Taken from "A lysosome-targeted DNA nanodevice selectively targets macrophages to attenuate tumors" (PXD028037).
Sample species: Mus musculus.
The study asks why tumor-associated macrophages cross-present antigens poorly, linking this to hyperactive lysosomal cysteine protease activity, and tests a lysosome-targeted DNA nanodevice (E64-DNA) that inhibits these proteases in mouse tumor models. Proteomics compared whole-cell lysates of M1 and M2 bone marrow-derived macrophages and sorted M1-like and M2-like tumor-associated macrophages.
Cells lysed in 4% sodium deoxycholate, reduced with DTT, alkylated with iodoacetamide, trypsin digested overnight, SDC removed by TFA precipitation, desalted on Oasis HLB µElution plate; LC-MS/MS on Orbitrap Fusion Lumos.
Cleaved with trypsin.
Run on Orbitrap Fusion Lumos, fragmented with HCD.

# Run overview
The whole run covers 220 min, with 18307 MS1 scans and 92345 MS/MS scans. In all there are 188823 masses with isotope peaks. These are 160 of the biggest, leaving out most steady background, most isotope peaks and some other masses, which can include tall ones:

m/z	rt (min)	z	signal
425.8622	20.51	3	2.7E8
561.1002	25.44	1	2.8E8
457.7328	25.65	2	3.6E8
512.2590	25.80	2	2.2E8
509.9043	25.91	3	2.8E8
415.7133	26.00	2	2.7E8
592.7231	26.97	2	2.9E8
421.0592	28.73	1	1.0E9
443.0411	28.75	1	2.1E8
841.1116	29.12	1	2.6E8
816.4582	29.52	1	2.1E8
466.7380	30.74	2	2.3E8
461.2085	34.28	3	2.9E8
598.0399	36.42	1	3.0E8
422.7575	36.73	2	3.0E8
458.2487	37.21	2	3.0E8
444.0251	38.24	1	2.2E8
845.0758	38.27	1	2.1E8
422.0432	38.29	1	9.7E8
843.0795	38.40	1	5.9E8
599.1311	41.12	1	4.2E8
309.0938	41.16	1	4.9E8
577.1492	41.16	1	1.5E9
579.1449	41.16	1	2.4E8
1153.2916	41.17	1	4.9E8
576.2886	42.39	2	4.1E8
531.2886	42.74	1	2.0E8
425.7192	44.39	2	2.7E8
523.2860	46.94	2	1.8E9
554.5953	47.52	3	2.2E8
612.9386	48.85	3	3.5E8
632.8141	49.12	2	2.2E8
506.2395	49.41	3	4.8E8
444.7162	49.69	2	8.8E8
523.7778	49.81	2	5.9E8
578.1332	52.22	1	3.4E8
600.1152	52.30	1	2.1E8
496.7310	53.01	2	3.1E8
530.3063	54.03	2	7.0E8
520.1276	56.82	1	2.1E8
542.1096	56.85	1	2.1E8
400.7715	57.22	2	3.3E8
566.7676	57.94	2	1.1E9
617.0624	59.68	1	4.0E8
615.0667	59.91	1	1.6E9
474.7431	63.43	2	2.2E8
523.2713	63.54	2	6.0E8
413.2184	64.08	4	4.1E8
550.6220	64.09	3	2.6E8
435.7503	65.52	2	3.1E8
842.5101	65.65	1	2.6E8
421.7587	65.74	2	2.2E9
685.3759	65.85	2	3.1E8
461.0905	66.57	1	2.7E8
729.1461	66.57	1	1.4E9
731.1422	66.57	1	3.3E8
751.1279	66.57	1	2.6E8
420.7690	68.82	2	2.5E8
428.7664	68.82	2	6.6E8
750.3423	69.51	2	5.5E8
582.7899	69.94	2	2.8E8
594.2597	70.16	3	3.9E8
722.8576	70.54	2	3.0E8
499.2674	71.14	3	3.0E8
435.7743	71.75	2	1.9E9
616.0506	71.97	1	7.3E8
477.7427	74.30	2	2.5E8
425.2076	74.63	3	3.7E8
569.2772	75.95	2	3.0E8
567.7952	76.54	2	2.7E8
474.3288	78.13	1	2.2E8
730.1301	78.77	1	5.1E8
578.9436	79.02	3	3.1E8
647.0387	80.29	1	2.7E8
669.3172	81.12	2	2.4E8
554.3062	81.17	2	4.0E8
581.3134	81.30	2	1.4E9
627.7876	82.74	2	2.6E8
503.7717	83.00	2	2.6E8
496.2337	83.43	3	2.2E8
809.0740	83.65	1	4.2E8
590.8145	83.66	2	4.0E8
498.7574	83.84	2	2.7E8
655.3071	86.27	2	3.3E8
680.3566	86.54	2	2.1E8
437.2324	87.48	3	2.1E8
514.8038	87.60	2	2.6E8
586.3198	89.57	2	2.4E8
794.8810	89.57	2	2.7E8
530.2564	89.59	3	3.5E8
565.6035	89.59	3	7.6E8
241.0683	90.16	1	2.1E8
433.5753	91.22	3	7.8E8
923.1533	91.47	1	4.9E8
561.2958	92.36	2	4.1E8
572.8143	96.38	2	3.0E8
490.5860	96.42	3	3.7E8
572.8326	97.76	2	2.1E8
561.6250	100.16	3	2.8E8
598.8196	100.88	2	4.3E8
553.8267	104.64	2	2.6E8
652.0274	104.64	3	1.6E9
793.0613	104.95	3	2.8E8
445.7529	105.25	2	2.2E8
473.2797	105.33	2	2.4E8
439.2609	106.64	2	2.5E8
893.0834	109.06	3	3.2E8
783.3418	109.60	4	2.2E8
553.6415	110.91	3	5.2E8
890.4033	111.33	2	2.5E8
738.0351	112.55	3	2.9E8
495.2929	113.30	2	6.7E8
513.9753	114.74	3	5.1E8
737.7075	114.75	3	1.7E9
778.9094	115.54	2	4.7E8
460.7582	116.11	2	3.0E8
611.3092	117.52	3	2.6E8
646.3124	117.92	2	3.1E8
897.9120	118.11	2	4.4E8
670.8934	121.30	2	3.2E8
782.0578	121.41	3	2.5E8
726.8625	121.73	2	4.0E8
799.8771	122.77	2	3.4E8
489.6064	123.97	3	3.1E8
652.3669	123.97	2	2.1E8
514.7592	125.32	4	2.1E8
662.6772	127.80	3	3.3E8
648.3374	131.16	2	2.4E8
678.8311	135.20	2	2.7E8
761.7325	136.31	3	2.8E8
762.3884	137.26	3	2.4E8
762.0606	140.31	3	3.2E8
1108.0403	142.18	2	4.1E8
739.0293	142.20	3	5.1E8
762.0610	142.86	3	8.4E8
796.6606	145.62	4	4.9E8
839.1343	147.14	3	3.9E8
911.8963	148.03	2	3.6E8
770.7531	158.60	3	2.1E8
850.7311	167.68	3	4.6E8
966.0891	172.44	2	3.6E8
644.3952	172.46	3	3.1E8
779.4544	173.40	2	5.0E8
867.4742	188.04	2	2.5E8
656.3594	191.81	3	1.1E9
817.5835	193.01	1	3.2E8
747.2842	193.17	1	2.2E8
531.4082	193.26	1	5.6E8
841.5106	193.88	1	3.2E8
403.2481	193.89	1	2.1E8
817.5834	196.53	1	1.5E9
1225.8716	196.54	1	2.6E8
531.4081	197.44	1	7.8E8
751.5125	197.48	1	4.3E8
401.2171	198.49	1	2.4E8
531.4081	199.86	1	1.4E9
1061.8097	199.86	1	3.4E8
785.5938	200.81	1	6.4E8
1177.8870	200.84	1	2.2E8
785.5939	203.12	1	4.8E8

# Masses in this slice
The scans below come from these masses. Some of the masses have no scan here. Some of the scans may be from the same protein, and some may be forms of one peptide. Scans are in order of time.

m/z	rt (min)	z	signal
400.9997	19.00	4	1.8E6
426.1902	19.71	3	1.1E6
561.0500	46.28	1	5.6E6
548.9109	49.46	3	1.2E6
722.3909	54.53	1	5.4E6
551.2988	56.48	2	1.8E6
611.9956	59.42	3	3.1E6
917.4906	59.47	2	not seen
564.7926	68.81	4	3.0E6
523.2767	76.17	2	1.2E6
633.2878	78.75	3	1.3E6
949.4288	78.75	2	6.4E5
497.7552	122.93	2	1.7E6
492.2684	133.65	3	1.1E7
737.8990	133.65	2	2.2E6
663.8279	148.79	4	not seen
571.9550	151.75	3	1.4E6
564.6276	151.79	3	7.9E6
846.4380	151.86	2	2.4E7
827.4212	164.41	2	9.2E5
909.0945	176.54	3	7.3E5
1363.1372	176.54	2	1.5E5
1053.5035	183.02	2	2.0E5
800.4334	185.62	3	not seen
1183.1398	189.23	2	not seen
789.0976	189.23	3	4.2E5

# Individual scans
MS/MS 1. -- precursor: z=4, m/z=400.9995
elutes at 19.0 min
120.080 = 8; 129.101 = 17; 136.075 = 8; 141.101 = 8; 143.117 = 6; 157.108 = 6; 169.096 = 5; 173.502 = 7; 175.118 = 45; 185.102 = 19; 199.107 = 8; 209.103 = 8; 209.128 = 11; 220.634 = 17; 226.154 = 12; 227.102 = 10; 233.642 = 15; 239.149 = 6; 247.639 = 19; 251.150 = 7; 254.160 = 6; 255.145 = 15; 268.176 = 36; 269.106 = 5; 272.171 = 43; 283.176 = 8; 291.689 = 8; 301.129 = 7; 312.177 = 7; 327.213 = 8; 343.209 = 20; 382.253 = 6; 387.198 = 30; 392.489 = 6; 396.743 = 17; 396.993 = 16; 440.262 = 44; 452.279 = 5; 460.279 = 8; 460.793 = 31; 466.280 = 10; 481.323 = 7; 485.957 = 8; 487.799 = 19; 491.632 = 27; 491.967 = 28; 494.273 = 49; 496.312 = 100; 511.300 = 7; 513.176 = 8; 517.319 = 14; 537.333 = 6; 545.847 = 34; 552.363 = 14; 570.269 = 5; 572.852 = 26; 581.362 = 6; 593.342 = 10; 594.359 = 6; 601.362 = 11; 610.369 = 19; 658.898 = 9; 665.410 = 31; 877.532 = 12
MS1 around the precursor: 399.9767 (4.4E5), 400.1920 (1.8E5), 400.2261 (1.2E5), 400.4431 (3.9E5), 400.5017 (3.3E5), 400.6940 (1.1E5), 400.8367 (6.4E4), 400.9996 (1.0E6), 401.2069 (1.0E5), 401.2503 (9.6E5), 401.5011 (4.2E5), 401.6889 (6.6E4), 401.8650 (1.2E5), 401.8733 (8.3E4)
Fragment assignments: {"175.118": "y1", "272.171": "y2", "343.209": "y3", "440.262": "y4", "220.634": "y4²⁺", "665.410": "y6", "460.793": "y8²⁺", "496.312": "y9²⁺", "545.847": "y10²⁺", "658.898": "y12²⁺", "491.632": "y13³⁺", "382.253": "b3", "511.300": "b4", "610.369": "b5", "517.319": "b9²⁺", "581.362": "b10²⁺", "157.108": "y1-H2O", "254.160": "y2-H2O", "255.145": "y2-NH3", "452.279": "y8-NH3²⁺", "487.799": "y9-NH3²⁺", "537.333": "y10-NH3²⁺", "601.362": "y11-H2O²⁺", "268.176": "b2-NH3", "494.273": "b4-NH3", "247.639": "b4-NH3²⁺", "593.342": "b5-NH3", "460.279": "b8-NH3²⁺", "572.852": "b10-NH3²⁺", "396.743": "precursor-NH3⁴⁺", "141.101": "internal PA-CO", "169.096": "internal PA", "199.107": "internal PE-CO", "226.154": "internal PK", "227.102": "internal PE", "327.213": "internal AVR", "481.323": "internal VRPK", "396.993": "precursor-NH3⁴⁺ M+1", "491.967": "y13³⁺ M+1"}
Possible peptides:
1. KRPEVAVRPKPAPR: secure, 99%

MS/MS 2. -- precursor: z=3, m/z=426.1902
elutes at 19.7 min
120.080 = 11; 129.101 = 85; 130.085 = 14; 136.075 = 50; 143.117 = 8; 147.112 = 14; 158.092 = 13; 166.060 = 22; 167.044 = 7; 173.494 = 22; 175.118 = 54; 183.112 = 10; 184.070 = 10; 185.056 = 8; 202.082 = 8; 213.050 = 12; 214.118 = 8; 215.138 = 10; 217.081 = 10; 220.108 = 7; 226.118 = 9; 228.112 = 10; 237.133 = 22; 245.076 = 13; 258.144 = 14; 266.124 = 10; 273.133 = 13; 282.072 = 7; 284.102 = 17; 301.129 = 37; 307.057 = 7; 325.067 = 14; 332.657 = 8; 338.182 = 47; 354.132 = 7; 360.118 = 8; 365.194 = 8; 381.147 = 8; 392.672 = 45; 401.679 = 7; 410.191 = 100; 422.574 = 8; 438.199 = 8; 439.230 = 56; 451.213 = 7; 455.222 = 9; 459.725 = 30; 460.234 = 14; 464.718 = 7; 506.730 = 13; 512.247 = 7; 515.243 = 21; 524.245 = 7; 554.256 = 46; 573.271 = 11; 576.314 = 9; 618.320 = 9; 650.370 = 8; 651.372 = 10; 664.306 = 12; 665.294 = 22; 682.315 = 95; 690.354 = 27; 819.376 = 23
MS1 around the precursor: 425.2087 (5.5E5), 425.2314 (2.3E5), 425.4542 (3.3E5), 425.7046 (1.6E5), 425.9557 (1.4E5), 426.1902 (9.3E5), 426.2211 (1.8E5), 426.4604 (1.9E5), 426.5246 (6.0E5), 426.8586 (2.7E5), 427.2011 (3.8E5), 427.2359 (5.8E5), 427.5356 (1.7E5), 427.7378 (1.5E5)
Fragment assignments: {"175.118": "y1", "338.182": "y2", "439.230": "y3", "554.256": "y4", "682.315": "y5", "819.376": "y6", "410.191": "y6²⁺", "459.725": "y7²⁺", "524.245": "y8²⁺", "158.092": "y1-NH3", "664.306": "y5-H2O", "665.294": "y5-NH3", "332.657": "y5-H2O²⁺", "401.679": "y6-NH3²⁺", "451.213": "y7-NH3²⁺", "515.243": "y8-H2O²⁺", "213.050": "b2-NH3", "202.082": "a2", "217.081": "internal DT", "237.133": "internal VH", "245.076": "internal DE", "266.124": "internal HQ", "365.194": "internal VHQ", "136.075": "immonium Y"}
Possible peptides:
1. NDEVHQDTYR: secure, 99%

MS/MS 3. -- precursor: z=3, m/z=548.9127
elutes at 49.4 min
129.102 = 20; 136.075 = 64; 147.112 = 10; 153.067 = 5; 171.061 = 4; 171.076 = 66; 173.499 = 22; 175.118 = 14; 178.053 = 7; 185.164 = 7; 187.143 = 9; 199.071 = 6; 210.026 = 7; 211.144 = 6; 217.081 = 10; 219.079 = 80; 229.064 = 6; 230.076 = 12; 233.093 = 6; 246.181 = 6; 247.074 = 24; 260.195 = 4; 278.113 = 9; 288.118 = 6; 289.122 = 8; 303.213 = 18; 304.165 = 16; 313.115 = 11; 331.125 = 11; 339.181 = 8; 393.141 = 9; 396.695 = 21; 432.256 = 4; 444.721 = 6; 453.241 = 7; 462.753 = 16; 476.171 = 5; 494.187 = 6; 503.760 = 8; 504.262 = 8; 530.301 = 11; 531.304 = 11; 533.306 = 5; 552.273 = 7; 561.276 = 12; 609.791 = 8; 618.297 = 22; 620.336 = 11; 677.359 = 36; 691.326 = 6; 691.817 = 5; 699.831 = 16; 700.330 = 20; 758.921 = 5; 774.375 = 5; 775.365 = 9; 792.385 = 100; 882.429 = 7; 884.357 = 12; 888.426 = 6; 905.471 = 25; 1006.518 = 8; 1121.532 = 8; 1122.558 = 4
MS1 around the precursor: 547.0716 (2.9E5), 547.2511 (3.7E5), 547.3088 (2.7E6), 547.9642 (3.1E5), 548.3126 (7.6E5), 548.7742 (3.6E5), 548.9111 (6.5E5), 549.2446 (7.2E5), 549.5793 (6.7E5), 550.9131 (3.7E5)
Fragment assignments: {"175.118": "y1", "303.213": "y2", "432.256": "y3", "533.306": "y4", "620.336": "y5", "677.359": "y6", "339.181": "y6²⁺", "792.385": "y7", "396.695": "y7²⁺", "905.471": "y8", "453.241": "y8²⁺", "1006.518": "y9", "503.760": "y9²⁺", "1121.532": "y10", "561.276": "y10²⁺", "618.297": "y11²⁺", "699.831": "y12²⁺", "247.074": "b2", "774.375": "y7-H2O", "775.365": "y7-NH3", "888.426": "y8-NH3", "444.721": "y8-NH3²⁺", "552.273": "y10-H2O²⁺", "609.791": "y11-NH3²⁺", "691.326": "y12-NH3²⁺", "229.064": "b2-H2O", "219.079": "a2", "199.071": "internal DT-H2O", "217.081": "internal DT", "230.076": "internal ND", "278.113": "internal YN", "313.115": "internal NDT-H2O", "331.125": "internal NDT", "393.141": "internal YND", "494.187": "internal YNDT", "136.075": "immonium Y", "504.262": "y9²⁺ M+1", "700.330": "y12²⁺ M+1"}
Possible peptides:
1. DMYNDTLN(+0.98)GSTEKR: secure, 99%

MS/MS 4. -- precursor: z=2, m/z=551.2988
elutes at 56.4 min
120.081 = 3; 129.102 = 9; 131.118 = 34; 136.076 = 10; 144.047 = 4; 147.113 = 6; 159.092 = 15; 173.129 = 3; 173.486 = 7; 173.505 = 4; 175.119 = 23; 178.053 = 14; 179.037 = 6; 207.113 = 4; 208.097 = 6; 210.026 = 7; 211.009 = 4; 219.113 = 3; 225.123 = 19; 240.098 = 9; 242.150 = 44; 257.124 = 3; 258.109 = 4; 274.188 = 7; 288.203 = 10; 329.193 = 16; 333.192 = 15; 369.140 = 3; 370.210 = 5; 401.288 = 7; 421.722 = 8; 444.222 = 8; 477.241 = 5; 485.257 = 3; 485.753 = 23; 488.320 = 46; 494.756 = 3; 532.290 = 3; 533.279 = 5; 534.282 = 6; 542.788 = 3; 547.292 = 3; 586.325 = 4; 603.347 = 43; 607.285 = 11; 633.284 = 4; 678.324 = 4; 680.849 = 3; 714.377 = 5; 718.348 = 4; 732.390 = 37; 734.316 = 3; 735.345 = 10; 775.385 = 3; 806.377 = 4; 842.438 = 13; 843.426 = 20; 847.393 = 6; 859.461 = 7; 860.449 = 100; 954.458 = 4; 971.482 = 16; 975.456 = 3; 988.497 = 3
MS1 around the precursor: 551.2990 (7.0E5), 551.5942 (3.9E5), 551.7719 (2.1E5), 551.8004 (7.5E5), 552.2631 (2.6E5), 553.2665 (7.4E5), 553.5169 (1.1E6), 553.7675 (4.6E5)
Fragment assignments: {"175.119": "y1", "288.203": "y2", "603.347": "y5", "860.449": "y7", "494.756": "y8²⁺", "242.150": "b2", "586.325": "y5-NH3", "714.377": "y6-NH3", "842.438": "y7-H2O", "843.426": "y7-NH3", "421.722": "y7-H2O²⁺", "971.482": "y8-NH3", "485.753": "y8-H2O²⁺", "225.123": "b2-NH3", "542.788": "precursor-NH3²⁺", "240.098": "internal QE-H2O", "258.109": "internal QE"}
Possible peptides:
1. LQEQVTDLR: favoured, 70%
2. LQEENSILR: outside chance, 10%
Different peptides fit this precursor.

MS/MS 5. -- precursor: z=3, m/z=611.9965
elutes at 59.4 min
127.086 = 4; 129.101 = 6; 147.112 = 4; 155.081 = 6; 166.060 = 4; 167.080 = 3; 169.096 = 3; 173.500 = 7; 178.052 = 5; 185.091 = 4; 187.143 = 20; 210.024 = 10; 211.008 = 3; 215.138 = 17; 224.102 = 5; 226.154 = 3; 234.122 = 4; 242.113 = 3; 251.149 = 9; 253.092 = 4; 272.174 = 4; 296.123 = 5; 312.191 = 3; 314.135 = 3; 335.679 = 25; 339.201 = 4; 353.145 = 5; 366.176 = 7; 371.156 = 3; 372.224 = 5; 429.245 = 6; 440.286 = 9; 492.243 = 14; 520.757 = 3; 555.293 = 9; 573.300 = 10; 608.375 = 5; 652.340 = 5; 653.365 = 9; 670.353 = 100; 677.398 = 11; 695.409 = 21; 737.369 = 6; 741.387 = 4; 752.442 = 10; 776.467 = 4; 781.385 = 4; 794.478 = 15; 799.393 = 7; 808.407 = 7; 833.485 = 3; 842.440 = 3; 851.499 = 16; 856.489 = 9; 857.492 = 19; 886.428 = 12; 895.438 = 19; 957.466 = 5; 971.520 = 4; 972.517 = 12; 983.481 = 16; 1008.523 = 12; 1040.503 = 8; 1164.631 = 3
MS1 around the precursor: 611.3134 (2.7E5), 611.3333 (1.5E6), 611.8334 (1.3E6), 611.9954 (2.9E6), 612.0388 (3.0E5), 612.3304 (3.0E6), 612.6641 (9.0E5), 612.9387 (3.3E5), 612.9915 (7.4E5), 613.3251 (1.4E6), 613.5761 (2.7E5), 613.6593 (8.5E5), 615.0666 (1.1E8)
Fragment assignments: {"147.112": "y1", "372.224": "y3", "429.245": "y4", "573.300": "y6", "670.353": "y7", "335.679": "y7²⁺", "799.393": "y8", "886.428": "y9", "983.481": "y10", "492.243": "y10²⁺", "1040.503": "y11", "520.757": "y11²⁺", "226.154": "b2", "440.286": "b4", "608.375": "b6", "695.409": "b7", "794.478": "b8", "851.499": "b9", "1164.631": "b12", "129.101": "y1-H2O", "555.293": "y6-H2O", "652.340": "y7-H2O", "781.385": "y8-H2O", "677.398": "b7-H2O", "339.201": "b7-H2O²⁺", "776.467": "b8-H2O", "833.485": "b9-H2O", "127.086": "internal GP-CO", "155.081": "internal GP", "167.080": "internal PS-H2O", "169.096": "internal PA", "185.091": "internal PS", "187.143": "internal TL-CO", "215.138": "internal TL", "224.102": "internal GPS-H2O", "242.113": "internal GPS", "296.123": "internal PSE-H2O", "312.191": "internal PTL", "314.135": "internal PSE", "371.156": "internal GPSE"}
Possible peptides:
1. KPTLPASVGPSEPGSGPQK: secure, 99%

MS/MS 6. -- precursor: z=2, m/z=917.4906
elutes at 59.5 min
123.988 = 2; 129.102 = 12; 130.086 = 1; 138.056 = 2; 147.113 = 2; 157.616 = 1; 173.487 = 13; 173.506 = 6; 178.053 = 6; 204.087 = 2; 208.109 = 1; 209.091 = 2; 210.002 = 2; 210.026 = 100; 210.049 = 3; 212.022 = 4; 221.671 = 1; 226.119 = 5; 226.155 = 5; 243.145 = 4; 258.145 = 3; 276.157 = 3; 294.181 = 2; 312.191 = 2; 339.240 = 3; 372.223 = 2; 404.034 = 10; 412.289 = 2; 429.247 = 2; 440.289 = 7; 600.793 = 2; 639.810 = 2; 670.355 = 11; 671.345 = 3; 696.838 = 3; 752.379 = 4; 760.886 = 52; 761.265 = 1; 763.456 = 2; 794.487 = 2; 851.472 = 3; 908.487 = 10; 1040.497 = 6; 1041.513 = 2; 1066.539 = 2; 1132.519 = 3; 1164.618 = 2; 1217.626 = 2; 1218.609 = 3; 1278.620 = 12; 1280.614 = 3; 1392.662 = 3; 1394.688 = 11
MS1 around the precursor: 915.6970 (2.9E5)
Same neutral mass as scan 5, in a different charge state and at about the same time. Recurring here: scan 5's b4, b8, b12, y1, y3, y4, y7 and y11.
Fragment assignments: {"147.113": "y1", "372.223": "y3", "429.247": "y4", "670.355": "y7", "1040.497": "y11", "1394.688": "y15", "226.155": "b2", "440.289": "b4", "794.487": "b8", "1164.618": "b12", "129.102": "y1-H2O", "130.086": "y1-NH3", "258.145": "y2-NH3", "1280.614": "y14-NH3", "412.289": "a4", "908.487": "precursor-H2O²⁺"}
Possible peptides:
1. KPTLPASVGPSEPGSGPQK: probable, 90%

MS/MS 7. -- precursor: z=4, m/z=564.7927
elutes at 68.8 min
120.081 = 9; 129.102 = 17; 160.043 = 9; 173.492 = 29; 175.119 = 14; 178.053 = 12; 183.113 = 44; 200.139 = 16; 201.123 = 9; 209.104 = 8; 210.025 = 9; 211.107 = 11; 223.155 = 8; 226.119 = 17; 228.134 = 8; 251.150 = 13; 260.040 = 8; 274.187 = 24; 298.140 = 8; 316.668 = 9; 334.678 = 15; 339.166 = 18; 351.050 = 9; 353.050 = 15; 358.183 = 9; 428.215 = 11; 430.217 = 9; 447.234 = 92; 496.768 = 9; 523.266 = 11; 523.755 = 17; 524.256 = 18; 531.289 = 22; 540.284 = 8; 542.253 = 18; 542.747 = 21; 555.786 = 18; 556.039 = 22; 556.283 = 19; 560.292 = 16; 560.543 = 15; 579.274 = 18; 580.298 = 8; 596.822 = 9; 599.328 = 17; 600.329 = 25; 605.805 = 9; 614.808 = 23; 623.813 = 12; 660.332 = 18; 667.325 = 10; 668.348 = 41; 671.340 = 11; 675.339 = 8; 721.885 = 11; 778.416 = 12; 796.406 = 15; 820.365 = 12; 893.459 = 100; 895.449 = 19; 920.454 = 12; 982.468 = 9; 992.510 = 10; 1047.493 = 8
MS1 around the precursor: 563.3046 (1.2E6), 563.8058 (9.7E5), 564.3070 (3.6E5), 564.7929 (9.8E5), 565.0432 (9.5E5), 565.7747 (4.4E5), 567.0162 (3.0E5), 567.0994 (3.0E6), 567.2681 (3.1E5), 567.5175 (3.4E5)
Fragment assignments: {"175.119": "y1", "274.187": "y2", "531.289": "y4", "668.348": "y5", "334.678": "y5²⁺", "796.406": "y6", "893.459": "y7", "447.234": "y7²⁺", "496.768": "y8²⁺", "540.284": "y9²⁺", "596.822": "y10²⁺", "228.134": "b2", "211.107": "b2-NH3", "339.166": "b3-NH3", "523.266": "b5-H2O", "1047.493": "b10-NH3", "523.755": "b10-H2O²⁺", "580.298": "b11-H2O²⁺", "623.813": "b12-H2O²⁺", "200.139": "a2", "560.292": "precursor-H2O⁴⁺", "183.113": "internal LS-H2O", "201.123": "internal LS", "209.104": "internal AH", "226.119": "internal PQ", "524.256": "b10-H2O²⁺ M+1", "560.543": "precursor-H2O⁴⁺ M+1"}
Possible peptides:
1. QVQNAHTGLDLSVPQHQEVR: secure, 99%

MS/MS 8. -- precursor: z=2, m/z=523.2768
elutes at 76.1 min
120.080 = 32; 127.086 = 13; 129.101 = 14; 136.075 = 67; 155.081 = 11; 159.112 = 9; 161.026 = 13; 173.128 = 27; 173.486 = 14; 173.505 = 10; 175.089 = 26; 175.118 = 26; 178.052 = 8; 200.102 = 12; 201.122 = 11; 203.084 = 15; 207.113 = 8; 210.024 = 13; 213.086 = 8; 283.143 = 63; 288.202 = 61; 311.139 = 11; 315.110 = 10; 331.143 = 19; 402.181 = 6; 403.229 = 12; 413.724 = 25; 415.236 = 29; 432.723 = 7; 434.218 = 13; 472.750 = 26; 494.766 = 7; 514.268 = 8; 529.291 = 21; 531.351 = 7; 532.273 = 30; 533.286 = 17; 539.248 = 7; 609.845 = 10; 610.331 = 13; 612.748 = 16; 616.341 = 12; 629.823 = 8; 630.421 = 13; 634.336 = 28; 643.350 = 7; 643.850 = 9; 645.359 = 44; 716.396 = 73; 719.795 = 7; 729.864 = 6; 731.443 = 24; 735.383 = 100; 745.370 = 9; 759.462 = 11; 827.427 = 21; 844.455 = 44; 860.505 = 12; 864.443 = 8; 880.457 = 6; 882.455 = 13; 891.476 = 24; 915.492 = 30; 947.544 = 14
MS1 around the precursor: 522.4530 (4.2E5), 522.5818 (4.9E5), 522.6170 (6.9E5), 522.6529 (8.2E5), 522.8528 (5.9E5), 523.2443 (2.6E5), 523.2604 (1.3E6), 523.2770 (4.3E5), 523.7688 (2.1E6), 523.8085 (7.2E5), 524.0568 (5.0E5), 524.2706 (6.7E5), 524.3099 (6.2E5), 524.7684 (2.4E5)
Fragment assignments: {"175.118": "y1", "731.443": "y6", "891.476": "y7", "494.766": "y8²⁺", "155.081": "b2", "315.110": "b3", "127.086": "a2", "514.268": "precursor-H2O²⁺"}
Possible peptides:
1. GPC(+57.02)SDILKR: uncertain, 50%

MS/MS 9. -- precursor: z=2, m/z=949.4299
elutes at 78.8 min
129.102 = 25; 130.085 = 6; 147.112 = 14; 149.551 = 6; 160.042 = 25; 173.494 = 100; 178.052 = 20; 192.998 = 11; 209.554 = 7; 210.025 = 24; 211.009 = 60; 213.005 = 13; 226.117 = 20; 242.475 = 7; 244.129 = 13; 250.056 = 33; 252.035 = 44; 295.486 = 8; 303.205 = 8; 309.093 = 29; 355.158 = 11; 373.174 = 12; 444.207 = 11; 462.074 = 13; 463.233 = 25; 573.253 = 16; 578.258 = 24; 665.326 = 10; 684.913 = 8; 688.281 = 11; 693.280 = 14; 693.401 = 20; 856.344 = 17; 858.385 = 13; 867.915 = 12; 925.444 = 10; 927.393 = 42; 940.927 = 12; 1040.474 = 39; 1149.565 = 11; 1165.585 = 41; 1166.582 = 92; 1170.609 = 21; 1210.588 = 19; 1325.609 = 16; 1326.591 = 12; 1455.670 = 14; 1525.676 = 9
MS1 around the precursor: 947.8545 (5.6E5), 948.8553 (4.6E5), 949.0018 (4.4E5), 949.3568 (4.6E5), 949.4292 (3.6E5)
Fragment assignments: {"147.112": "y1", "303.205": "y3", "463.233": "y4", "578.258": "y5", "693.280": "y6", "856.344": "y7", "927.393": "y8", "1040.474": "y9", "1210.588": "y11", "1325.609": "y12", "1525.676": "y14", "244.129": "b2", "373.174": "b3", "444.207": "b4", "573.253": "b5", "688.281": "b6", "858.385": "b8", "129.102": "y1-H2O", "130.085": "y1-NH3", "226.117": "b2-H2O", "355.158": "b3-H2O", "940.927": "precursor-NH3²⁺"}
Possible peptides:
1. DKEAEDGIIAYDDC(+57.02)GVK: secure, 99%

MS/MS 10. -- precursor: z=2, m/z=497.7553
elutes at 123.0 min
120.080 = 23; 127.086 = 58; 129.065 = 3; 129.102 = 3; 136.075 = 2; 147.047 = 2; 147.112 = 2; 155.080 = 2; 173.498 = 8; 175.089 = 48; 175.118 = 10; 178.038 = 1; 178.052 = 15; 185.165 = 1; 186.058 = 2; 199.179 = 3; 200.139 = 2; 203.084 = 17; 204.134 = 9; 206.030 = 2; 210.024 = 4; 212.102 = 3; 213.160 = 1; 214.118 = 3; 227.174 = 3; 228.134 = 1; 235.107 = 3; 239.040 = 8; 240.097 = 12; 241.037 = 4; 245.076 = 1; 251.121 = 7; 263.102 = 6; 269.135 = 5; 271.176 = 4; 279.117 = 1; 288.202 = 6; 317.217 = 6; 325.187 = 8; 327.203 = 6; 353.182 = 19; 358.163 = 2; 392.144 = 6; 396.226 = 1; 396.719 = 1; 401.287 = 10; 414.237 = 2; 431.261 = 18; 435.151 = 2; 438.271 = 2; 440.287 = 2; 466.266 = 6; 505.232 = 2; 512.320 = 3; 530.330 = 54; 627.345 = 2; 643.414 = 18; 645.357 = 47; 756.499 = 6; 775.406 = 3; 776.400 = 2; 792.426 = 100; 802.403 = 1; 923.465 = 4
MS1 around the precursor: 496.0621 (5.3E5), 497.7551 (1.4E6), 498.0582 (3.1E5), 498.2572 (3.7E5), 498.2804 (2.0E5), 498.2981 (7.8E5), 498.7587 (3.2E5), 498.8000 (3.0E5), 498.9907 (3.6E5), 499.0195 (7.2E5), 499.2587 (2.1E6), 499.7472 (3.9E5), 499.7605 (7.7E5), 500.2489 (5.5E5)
Fragment assignments: {"175.118": "y1", "288.202": "y2", "401.287": "y3", "530.330": "y4", "645.357": "y5", "792.426": "y6", "396.719": "y6²⁺", "923.465": "y7", "203.084": "b2", "271.176": "y2-NH3", "512.320": "y4-H2O", "627.345": "y5-H2O", "775.406": "y6-NH3", "175.089": "a2", "199.179": "internal IL-CO", "227.174": "internal IL", "235.107": "internal FD-CO", "245.076": "internal DE", "251.121": "internal MF-CO", "263.102": "internal FD", "279.117": "internal MF", "358.163": "internal DEI", "392.144": "internal FDE", "505.232": "internal FDEI", "120.080": "immonium F"}
Possible peptides:
1. AMFDEILR: secure, 99%

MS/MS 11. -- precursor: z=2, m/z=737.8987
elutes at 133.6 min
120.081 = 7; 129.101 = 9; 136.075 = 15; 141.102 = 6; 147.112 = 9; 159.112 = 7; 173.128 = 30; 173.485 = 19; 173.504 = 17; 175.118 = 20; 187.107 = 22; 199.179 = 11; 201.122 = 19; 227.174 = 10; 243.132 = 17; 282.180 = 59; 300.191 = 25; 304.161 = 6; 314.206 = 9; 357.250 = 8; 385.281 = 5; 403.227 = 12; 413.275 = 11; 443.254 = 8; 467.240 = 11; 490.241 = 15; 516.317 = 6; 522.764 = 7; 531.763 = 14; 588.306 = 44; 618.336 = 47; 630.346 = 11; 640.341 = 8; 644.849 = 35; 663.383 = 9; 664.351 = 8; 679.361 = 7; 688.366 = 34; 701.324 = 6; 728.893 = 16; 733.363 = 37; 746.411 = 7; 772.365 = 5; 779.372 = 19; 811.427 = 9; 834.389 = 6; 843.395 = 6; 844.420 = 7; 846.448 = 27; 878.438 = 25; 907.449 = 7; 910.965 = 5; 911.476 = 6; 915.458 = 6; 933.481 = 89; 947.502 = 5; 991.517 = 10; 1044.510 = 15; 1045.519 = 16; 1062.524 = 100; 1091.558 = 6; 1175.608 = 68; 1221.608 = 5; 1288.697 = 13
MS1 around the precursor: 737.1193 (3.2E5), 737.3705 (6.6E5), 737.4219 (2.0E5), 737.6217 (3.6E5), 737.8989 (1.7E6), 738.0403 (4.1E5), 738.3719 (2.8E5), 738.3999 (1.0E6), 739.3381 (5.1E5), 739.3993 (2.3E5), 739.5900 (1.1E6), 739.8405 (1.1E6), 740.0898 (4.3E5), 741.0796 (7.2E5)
Fragment assignments: {"175.118": "y1", "304.161": "y2", "490.241": "y3", "618.336": "y4", "733.363": "y5", "846.448": "y6", "933.481": "y7", "467.240": "y7²⁺", "1062.524": "y8", "531.763": "y8²⁺", "1175.608": "y9", "588.306": "y9²⁺", "1288.697": "y10", "644.849": "y10²⁺", "688.366": "y11²⁺", "187.107": "b2", "300.191": "b3", "413.275": "b4", "915.458": "y7-H2O", "1044.510": "y8-H2O", "522.764": "y8-H2O²⁺", "679.361": "y11-H2O²⁺", "282.180": "b3-H2O", "159.112": "a2", "385.281": "a4", "728.893": "precursor-H2O²⁺", "173.128": "internal SI-CO", "199.179": "internal IL-CO", "201.122": "internal SI", "227.174": "internal IL", "243.132": "internal LE", "314.206": "internal SIL", "443.254": "internal SILE", "1045.519": "y8-H2O M+1"}
Possible peptides:
1. VSILESLDKWER: secure, 99%
Likely also present: LGEHNIDVLEGNEQFINAAK [z=3] - y1 147.112, y4 403.227, y5 516.317, y6 663.383, b7 779.372, b8 878.438, b9 991.517

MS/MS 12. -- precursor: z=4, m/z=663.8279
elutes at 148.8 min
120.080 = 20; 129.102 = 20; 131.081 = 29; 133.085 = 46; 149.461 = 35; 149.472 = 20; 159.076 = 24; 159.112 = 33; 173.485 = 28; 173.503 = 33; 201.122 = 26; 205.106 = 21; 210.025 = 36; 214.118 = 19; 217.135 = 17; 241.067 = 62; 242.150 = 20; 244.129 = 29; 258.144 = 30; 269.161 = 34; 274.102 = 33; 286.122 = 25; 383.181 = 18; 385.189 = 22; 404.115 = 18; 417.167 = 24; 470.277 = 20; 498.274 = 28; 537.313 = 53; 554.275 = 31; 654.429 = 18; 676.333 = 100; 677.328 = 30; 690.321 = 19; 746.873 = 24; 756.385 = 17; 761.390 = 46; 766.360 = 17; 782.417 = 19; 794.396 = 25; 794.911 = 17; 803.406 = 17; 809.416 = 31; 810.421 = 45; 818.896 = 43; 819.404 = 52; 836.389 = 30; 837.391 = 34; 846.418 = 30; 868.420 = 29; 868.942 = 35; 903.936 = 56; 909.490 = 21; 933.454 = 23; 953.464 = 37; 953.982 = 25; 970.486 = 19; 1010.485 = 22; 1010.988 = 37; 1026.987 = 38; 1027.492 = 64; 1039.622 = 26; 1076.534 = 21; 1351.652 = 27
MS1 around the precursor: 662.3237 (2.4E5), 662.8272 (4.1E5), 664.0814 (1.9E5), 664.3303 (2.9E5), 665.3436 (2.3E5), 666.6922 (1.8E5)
Fragment assignments: {"756.385": "y6", "970.486": "y8", "554.275": "y9²⁺", "1351.652": "y11", "676.333": "y11²⁺", "761.390": "y13²⁺", "818.896": "y14²⁺", "868.420": "y15²⁺", "1026.987": "y18²⁺", "1076.534": "y19²⁺", "244.129": "b3", "953.464": "y8-NH3", "258.144": "internal SGI", "120.080": "immonium F", "819.404": "y14²⁺ M+1", "1027.492": "y18²⁺ M+1"}
Possible peptides:
1. SGVSGIVGMEVDGLPFHDVHAEMIR: probable, 90%

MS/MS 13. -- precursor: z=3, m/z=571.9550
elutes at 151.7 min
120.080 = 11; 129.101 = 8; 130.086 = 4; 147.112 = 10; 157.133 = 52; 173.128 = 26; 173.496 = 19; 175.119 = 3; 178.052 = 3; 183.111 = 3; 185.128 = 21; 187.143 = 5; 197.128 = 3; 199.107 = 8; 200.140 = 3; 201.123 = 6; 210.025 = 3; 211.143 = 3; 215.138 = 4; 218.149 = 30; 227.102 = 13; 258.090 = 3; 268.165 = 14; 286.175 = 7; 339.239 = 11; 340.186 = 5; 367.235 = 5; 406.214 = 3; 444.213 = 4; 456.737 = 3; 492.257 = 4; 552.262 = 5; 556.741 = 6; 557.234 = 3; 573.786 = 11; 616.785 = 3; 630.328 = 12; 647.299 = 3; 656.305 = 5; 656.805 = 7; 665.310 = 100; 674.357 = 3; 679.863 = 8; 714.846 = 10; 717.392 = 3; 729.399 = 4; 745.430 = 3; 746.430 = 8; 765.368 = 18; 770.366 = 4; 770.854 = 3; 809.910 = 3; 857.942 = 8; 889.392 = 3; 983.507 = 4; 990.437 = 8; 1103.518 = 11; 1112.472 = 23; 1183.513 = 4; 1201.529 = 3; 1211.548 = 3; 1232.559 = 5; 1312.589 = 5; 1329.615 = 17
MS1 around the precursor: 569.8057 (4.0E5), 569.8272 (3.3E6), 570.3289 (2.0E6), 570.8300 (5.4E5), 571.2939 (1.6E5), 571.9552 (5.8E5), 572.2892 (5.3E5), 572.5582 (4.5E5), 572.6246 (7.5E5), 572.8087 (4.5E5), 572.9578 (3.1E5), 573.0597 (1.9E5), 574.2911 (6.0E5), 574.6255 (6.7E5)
Fragment assignments: {"147.112": "y1", "218.149": "y2", "889.392": "y7", "990.437": "y8", "1103.518": "y9", "552.262": "y9²⁺", "1232.559": "y10", "616.785": "y10²⁺", "1329.615": "y11", "665.310": "y11²⁺", "714.846": "y12²⁺", "765.368": "y13²⁺", "185.128": "b2", "286.175": "b3", "129.101": "y1-H2O", "130.086": "y1-NH3", "200.140": "y2-H2O", "201.123": "y2-NH3", "1312.589": "y11-NH3", "656.305": "y11-H2O²⁺", "656.805": "y11-NH3²⁺", "268.165": "b3-H2O", "367.235": "b4-H2O", "157.133": "a2", "187.143": "internal LT-CO", "197.128": "internal VP", "199.107": "internal PE-CO", "215.138": "internal LT", "227.102": "internal PE", "340.186": "internal PEL", "120.080": "immonium F"}
Possible peptides:
1. ALTVPELTQQMFDAK and a sodium ion in place of a proton (+21.982 Da), position not fixed by the fragments: probable, 90%

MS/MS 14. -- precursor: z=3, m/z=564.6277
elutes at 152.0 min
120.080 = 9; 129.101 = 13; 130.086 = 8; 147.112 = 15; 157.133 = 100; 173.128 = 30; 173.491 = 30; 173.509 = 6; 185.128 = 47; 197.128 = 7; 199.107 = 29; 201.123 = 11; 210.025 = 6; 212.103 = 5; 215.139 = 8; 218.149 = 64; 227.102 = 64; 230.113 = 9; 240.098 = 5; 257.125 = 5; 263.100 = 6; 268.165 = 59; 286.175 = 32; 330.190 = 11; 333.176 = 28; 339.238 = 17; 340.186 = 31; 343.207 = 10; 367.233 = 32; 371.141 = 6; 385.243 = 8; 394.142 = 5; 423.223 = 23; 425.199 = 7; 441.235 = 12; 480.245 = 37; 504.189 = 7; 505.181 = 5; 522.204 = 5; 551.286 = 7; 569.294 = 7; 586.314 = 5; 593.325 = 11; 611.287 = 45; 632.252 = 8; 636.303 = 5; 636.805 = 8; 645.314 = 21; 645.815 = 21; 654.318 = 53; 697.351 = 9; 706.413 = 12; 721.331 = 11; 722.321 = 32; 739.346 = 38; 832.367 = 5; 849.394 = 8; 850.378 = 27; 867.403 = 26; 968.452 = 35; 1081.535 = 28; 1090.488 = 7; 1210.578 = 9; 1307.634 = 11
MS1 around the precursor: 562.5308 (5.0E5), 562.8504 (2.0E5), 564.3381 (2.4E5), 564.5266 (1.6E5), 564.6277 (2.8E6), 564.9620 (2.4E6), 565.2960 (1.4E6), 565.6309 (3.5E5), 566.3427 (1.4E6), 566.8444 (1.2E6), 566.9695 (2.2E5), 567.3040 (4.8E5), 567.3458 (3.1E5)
Against scan 13, this peptide measures about 21.98 Da lighter. The peaks in common include scan 13's b2, b3, y1 and y2. Shifted by that mass: scan 13's y7 to 867.403, y8 to 968.452, y9 to 1081.535, y10 to 1210.578, y11 to 1307.634.
Fragment assignments: {"147.112": "y1", "218.149": "y2", "333.176": "y3", "480.245": "y4", "611.287": "y5", "739.346": "y6", "867.403": "y7", "968.452": "y8", "1081.535": "y9", "1210.578": "y10", "1307.634": "y11", "654.318": "y11²⁺", "185.128": "b2", "286.175": "b3", "385.243": "b4", "129.101": "y1-H2O", "130.086": "y1-NH3", "201.123": "y2-NH3", "721.331": "y6-H2O", "722.321": "y6-NH3", "849.394": "y7-H2O", "850.378": "y7-NH3", "425.199": "y7-H2O²⁺", "645.314": "y11-H2O²⁺", "645.815": "y11-NH3²⁺", "268.165": "b3-H2O", "367.233": "b4-H2O", "593.325": "b6-H2O", "706.413": "b7-H2O", "157.133": "a2", "197.128": "internal VP", "199.107": "internal PE-CO", "212.103": "internal TQ-H2O", "215.139": "internal LT", "227.102": "internal PE", "230.113": "internal TQ", "257.125": "internal QQ", "263.100": "internal FD", "340.186": "internal PEL", "394.142": "internal MFD", "441.235": "internal PELT", "522.204": "internal QMFD", "569.294": "internal PELTQ", "697.351": "internal PELTQQ", "120.080": "immonium F"}
Possible peptides:
1. ALTVPELTQQMFDAK: secure, 99%

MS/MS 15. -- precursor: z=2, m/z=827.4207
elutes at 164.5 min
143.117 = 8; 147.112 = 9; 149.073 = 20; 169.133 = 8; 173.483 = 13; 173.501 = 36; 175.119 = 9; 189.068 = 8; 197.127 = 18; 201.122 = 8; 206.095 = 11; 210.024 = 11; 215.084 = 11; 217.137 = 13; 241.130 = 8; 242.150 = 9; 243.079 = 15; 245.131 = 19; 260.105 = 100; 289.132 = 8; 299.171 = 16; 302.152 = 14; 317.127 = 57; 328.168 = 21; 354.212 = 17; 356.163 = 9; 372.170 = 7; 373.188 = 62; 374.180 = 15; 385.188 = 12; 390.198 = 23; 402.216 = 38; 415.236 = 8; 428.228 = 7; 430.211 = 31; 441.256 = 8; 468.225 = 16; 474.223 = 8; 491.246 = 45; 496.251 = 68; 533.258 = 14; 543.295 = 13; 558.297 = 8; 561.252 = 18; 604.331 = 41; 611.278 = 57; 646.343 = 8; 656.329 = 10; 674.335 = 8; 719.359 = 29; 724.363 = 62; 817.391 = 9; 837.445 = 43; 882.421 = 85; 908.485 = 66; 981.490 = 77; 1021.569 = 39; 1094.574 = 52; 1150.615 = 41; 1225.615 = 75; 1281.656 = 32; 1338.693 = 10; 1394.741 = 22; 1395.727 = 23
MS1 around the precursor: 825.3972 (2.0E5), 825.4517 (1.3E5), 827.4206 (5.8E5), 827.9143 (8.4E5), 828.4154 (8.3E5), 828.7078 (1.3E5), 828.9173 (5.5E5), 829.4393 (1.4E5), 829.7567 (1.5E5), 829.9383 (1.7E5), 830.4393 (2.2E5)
Fragment assignments: {"175.119": "y1", "496.251": "y4", "611.278": "y5", "724.363": "y6", "837.445": "y7", "908.485": "y8", "1021.569": "y9", "1150.615": "y10", "1281.656": "y11", "1394.741": "y12", "260.105": "b2", "373.188": "b3", "817.391": "b7", "243.079": "b2-NH3", "356.163": "b3-NH3"}
Possible peptides:
1. MQLMELAILN(+0.98)GTYR: secure, 99%

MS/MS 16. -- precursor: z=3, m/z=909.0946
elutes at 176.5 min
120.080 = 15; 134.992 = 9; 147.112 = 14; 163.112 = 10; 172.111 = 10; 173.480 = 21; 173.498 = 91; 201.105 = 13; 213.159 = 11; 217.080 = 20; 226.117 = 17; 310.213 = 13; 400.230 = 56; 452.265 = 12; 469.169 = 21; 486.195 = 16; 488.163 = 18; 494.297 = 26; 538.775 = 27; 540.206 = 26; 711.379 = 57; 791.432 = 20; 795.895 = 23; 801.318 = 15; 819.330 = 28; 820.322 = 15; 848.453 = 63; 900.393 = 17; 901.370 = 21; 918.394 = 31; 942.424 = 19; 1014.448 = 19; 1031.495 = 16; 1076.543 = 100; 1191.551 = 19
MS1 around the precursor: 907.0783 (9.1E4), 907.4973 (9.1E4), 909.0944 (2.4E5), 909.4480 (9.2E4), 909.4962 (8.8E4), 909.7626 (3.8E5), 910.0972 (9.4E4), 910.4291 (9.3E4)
Fragment assignments: {"147.112": "y1", "494.297": "y4", "791.432": "y7", "848.453": "y8", "1076.543": "y10", "538.775": "y10²⁺", "1191.551": "y11", "486.195": "b4", "819.330": "b7", "918.394": "b8", "1031.495": "b9", "469.169": "b4-NH3", "540.206": "b5-NH3", "801.318": "b7-H2O", "900.393": "b8-H2O", "901.370": "b8-NH3", "1014.448": "b9-NH3", "213.159": "internal VI", "217.080": "internal TD", "226.117": "internal GPA", "120.080": "immonium F"}
Possible peptides:
1. QNQDAFDVIITDSSDPMGPAESLFK: probable, 90%

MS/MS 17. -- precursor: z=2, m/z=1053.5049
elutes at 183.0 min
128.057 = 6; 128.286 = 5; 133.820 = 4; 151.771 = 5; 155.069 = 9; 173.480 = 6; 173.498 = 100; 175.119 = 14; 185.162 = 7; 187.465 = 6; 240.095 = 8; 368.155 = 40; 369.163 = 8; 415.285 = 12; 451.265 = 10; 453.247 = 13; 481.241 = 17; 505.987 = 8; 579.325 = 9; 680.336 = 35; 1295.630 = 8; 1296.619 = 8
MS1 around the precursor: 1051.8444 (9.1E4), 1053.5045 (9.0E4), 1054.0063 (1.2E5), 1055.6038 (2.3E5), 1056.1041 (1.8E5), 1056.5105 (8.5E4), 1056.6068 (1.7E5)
Fragment assignments: {"175.119": "y1", "451.265": "y3", "579.325": "y4", "1295.630": "y10", "240.095": "b2", "368.155": "b3", "481.241": "b4", "680.336": "b6", "453.247": "a4"}
Possible peptides:
1. (-17.03)-QQQIQAMDEMDILQYIR: secure, 99%

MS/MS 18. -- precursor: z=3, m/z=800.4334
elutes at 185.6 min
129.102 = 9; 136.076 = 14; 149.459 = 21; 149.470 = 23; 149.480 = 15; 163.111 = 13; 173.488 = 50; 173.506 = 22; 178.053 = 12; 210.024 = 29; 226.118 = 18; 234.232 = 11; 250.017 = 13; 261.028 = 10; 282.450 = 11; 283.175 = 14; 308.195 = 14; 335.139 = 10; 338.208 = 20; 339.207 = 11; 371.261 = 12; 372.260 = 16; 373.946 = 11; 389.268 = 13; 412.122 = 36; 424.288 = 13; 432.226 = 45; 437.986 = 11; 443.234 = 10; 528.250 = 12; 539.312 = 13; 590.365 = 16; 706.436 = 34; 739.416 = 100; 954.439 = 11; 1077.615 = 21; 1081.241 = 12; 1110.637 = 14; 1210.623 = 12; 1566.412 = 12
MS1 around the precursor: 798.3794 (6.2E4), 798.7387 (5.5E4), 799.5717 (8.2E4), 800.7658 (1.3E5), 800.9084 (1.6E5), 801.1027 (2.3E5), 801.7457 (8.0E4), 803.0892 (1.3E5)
Fragment assignments: {"432.226": "y4", "739.416": "y7", "539.312": "y11²⁺", "338.208": "b3", "1077.615": "b11", "226.118": "internal PGA", "283.175": "internal PGK", "308.195": "internal LPP", "590.365": "internal PPLPGK"}
Possible peptides:
1. (-17.03)-QILLGPNTGLSGGMPGALPPLPGKM: uncertain, 60%

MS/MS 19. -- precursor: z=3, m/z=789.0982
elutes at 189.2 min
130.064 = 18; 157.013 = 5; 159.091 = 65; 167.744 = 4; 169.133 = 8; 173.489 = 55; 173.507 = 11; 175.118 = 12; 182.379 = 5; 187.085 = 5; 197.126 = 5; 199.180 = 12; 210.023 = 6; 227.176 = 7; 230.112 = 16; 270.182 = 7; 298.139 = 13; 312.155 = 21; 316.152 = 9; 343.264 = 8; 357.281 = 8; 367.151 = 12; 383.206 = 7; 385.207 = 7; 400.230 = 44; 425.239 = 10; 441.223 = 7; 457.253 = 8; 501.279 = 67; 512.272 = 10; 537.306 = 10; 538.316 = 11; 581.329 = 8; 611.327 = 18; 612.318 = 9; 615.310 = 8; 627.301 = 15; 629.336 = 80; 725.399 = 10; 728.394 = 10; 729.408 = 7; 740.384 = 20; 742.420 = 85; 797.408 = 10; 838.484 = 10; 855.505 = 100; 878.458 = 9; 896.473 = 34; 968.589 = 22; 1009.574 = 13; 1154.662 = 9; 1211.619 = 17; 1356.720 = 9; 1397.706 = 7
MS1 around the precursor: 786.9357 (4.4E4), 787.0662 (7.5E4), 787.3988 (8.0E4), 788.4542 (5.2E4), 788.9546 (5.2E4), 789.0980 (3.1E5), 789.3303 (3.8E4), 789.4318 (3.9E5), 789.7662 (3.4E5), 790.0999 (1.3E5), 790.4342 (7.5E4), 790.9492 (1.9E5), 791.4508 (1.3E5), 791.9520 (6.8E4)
Fragment assignments: {"175.118": "y1", "400.230": "y3", "501.279": "y4", "629.336": "y5", "742.420": "y6", "855.505": "y7", "968.589": "y8", "1154.662": "y9", "1356.720": "y11", "316.152": "b3", "512.272": "b5", "627.301": "b6", "740.384": "b7", "797.408": "b8", "896.473": "b9", "1211.619": "b12", "1397.706": "b13", "383.206": "y3-NH3", "611.327": "y5-H2O", "612.318": "y5-NH3", "725.399": "y6-NH3", "838.484": "y7-NH3", "298.139": "b3-H2O", "878.458": "b9-H2O", "199.180": "internal LL-CO", "227.176": "internal LL", "230.112": "internal QT", "270.182": "internal LGV", "312.155": "internal DPV", "385.207": "internal VDLG", "425.239": "internal PVDL", "581.329": "internal PVDLGV", "159.091": "immonium W"}
Possible peptides:
1. LSDPVDLGVISDWLLLQTPQR: secure, 99%

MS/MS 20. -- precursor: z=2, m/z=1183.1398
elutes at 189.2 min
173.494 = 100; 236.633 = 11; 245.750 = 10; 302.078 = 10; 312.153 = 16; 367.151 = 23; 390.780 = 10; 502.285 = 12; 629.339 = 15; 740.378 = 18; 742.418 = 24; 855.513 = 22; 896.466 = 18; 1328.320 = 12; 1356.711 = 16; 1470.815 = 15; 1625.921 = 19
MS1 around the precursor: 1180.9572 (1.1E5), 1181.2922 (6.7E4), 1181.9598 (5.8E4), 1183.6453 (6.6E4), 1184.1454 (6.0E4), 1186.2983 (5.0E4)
Same neutral mass as scan 19, at another charge and at about the same time. Recurring here: that scan's b7, b9, y5, y6, y7 and y11.
Fragment assignments: {"629.339": "y5", "742.418": "y6", "855.513": "y7", "1356.711": "y11", "1625.921": "y14", "740.378": "b7", "896.466": "b9", "312.153": "internal DPV"}
Possible peptides:
1. LSDPVDLGVISDWLLLQTPQR: probable, 90%

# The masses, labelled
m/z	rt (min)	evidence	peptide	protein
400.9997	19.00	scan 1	KRPEVAVRPKPAPR	Hs1bp3
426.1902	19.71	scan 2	NDEVHQDTYR	Tbc1d22a
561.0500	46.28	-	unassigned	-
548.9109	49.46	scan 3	DMYNDTLN(+0.98)GSTEKR	Qki
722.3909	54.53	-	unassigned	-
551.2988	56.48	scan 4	LQEQVTDLR (uncertain)	Tpr, if the peptide is right
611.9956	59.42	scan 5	KPTLPASVGPSEPGSGPQK	Hs1bp3
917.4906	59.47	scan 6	KPTLPASVGPSEPGSGPQK	Hs1bp3
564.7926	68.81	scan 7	QVQNAHTGLDLSVPQHQEVR	Hs1bp3
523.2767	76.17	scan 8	GPC(+57.02)SDILKR (only a guess)	Prkar1a, if the peptide is right
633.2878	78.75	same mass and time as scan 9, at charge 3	DKEAEDGIIAYDDC(+57.02)GVK	Csde1
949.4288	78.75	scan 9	DKEAEDGIIAYDDC(+57.02)GVK	Csde1
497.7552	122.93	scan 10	AMFDEILR	Hs1bp3
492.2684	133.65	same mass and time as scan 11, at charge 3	VSILESLDKWER	Prkar1a
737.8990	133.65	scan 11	VSILESLDKWER	Prkar1a
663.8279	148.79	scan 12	SGVSGIVGMEVDGLPFHDVHAEMIR	Dglucy
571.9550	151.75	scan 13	ALTVPELTQQMFDAK and a sodium ion in place of a proton (+21.982 Da), position not fixed by the fragments	Tubb4b (or a close relative)
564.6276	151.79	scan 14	ALTVPELTQQMFDAK	Tubb4b (or a close relative)
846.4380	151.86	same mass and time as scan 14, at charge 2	ALTVPELTQQMFDAK	Tubb4b (or a close relative)
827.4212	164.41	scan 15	MQLMELAILN(+0.98)GTYR	Qki
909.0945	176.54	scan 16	QNQDAFDVIITDSSDPMGPAESLFK	Srm
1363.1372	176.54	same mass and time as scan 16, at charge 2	QNQDAFDVIITDSSDPMGPAESLFK	Srm
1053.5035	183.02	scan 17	(-17.03)-QQQIQAMDEMDILQYIR	Hs1bp3
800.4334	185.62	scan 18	(-17.03)-QILLGPNTGLSGGMPGALPPLPGKM (uncertain)	Tomm22, if the peptide is right
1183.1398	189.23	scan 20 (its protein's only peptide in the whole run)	LSDPVDLGVISDWLLLQTPQR	Fcgr3 (rests on one peptide)
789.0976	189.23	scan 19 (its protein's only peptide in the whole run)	LSDPVDLGVISDWLLLQTPQR	Fcgr3 (rests on one peptide)

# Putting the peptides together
- Scans 1, 5, 6, 7, 10 and 17: 5 peptides of HCLS1-binding protein 3 (Hs1bp3, Q3TC93). These scans cover residues 12-31, 110-117, 219-232 and 347-382 of its 395 residues.
- Scans 3 and 15: 2 peptides of KH domain-containing RNA-binding protein QKI (Qki, Q9QYS9). These scans cover residues 55-68 and 192-205 of its 341 residues.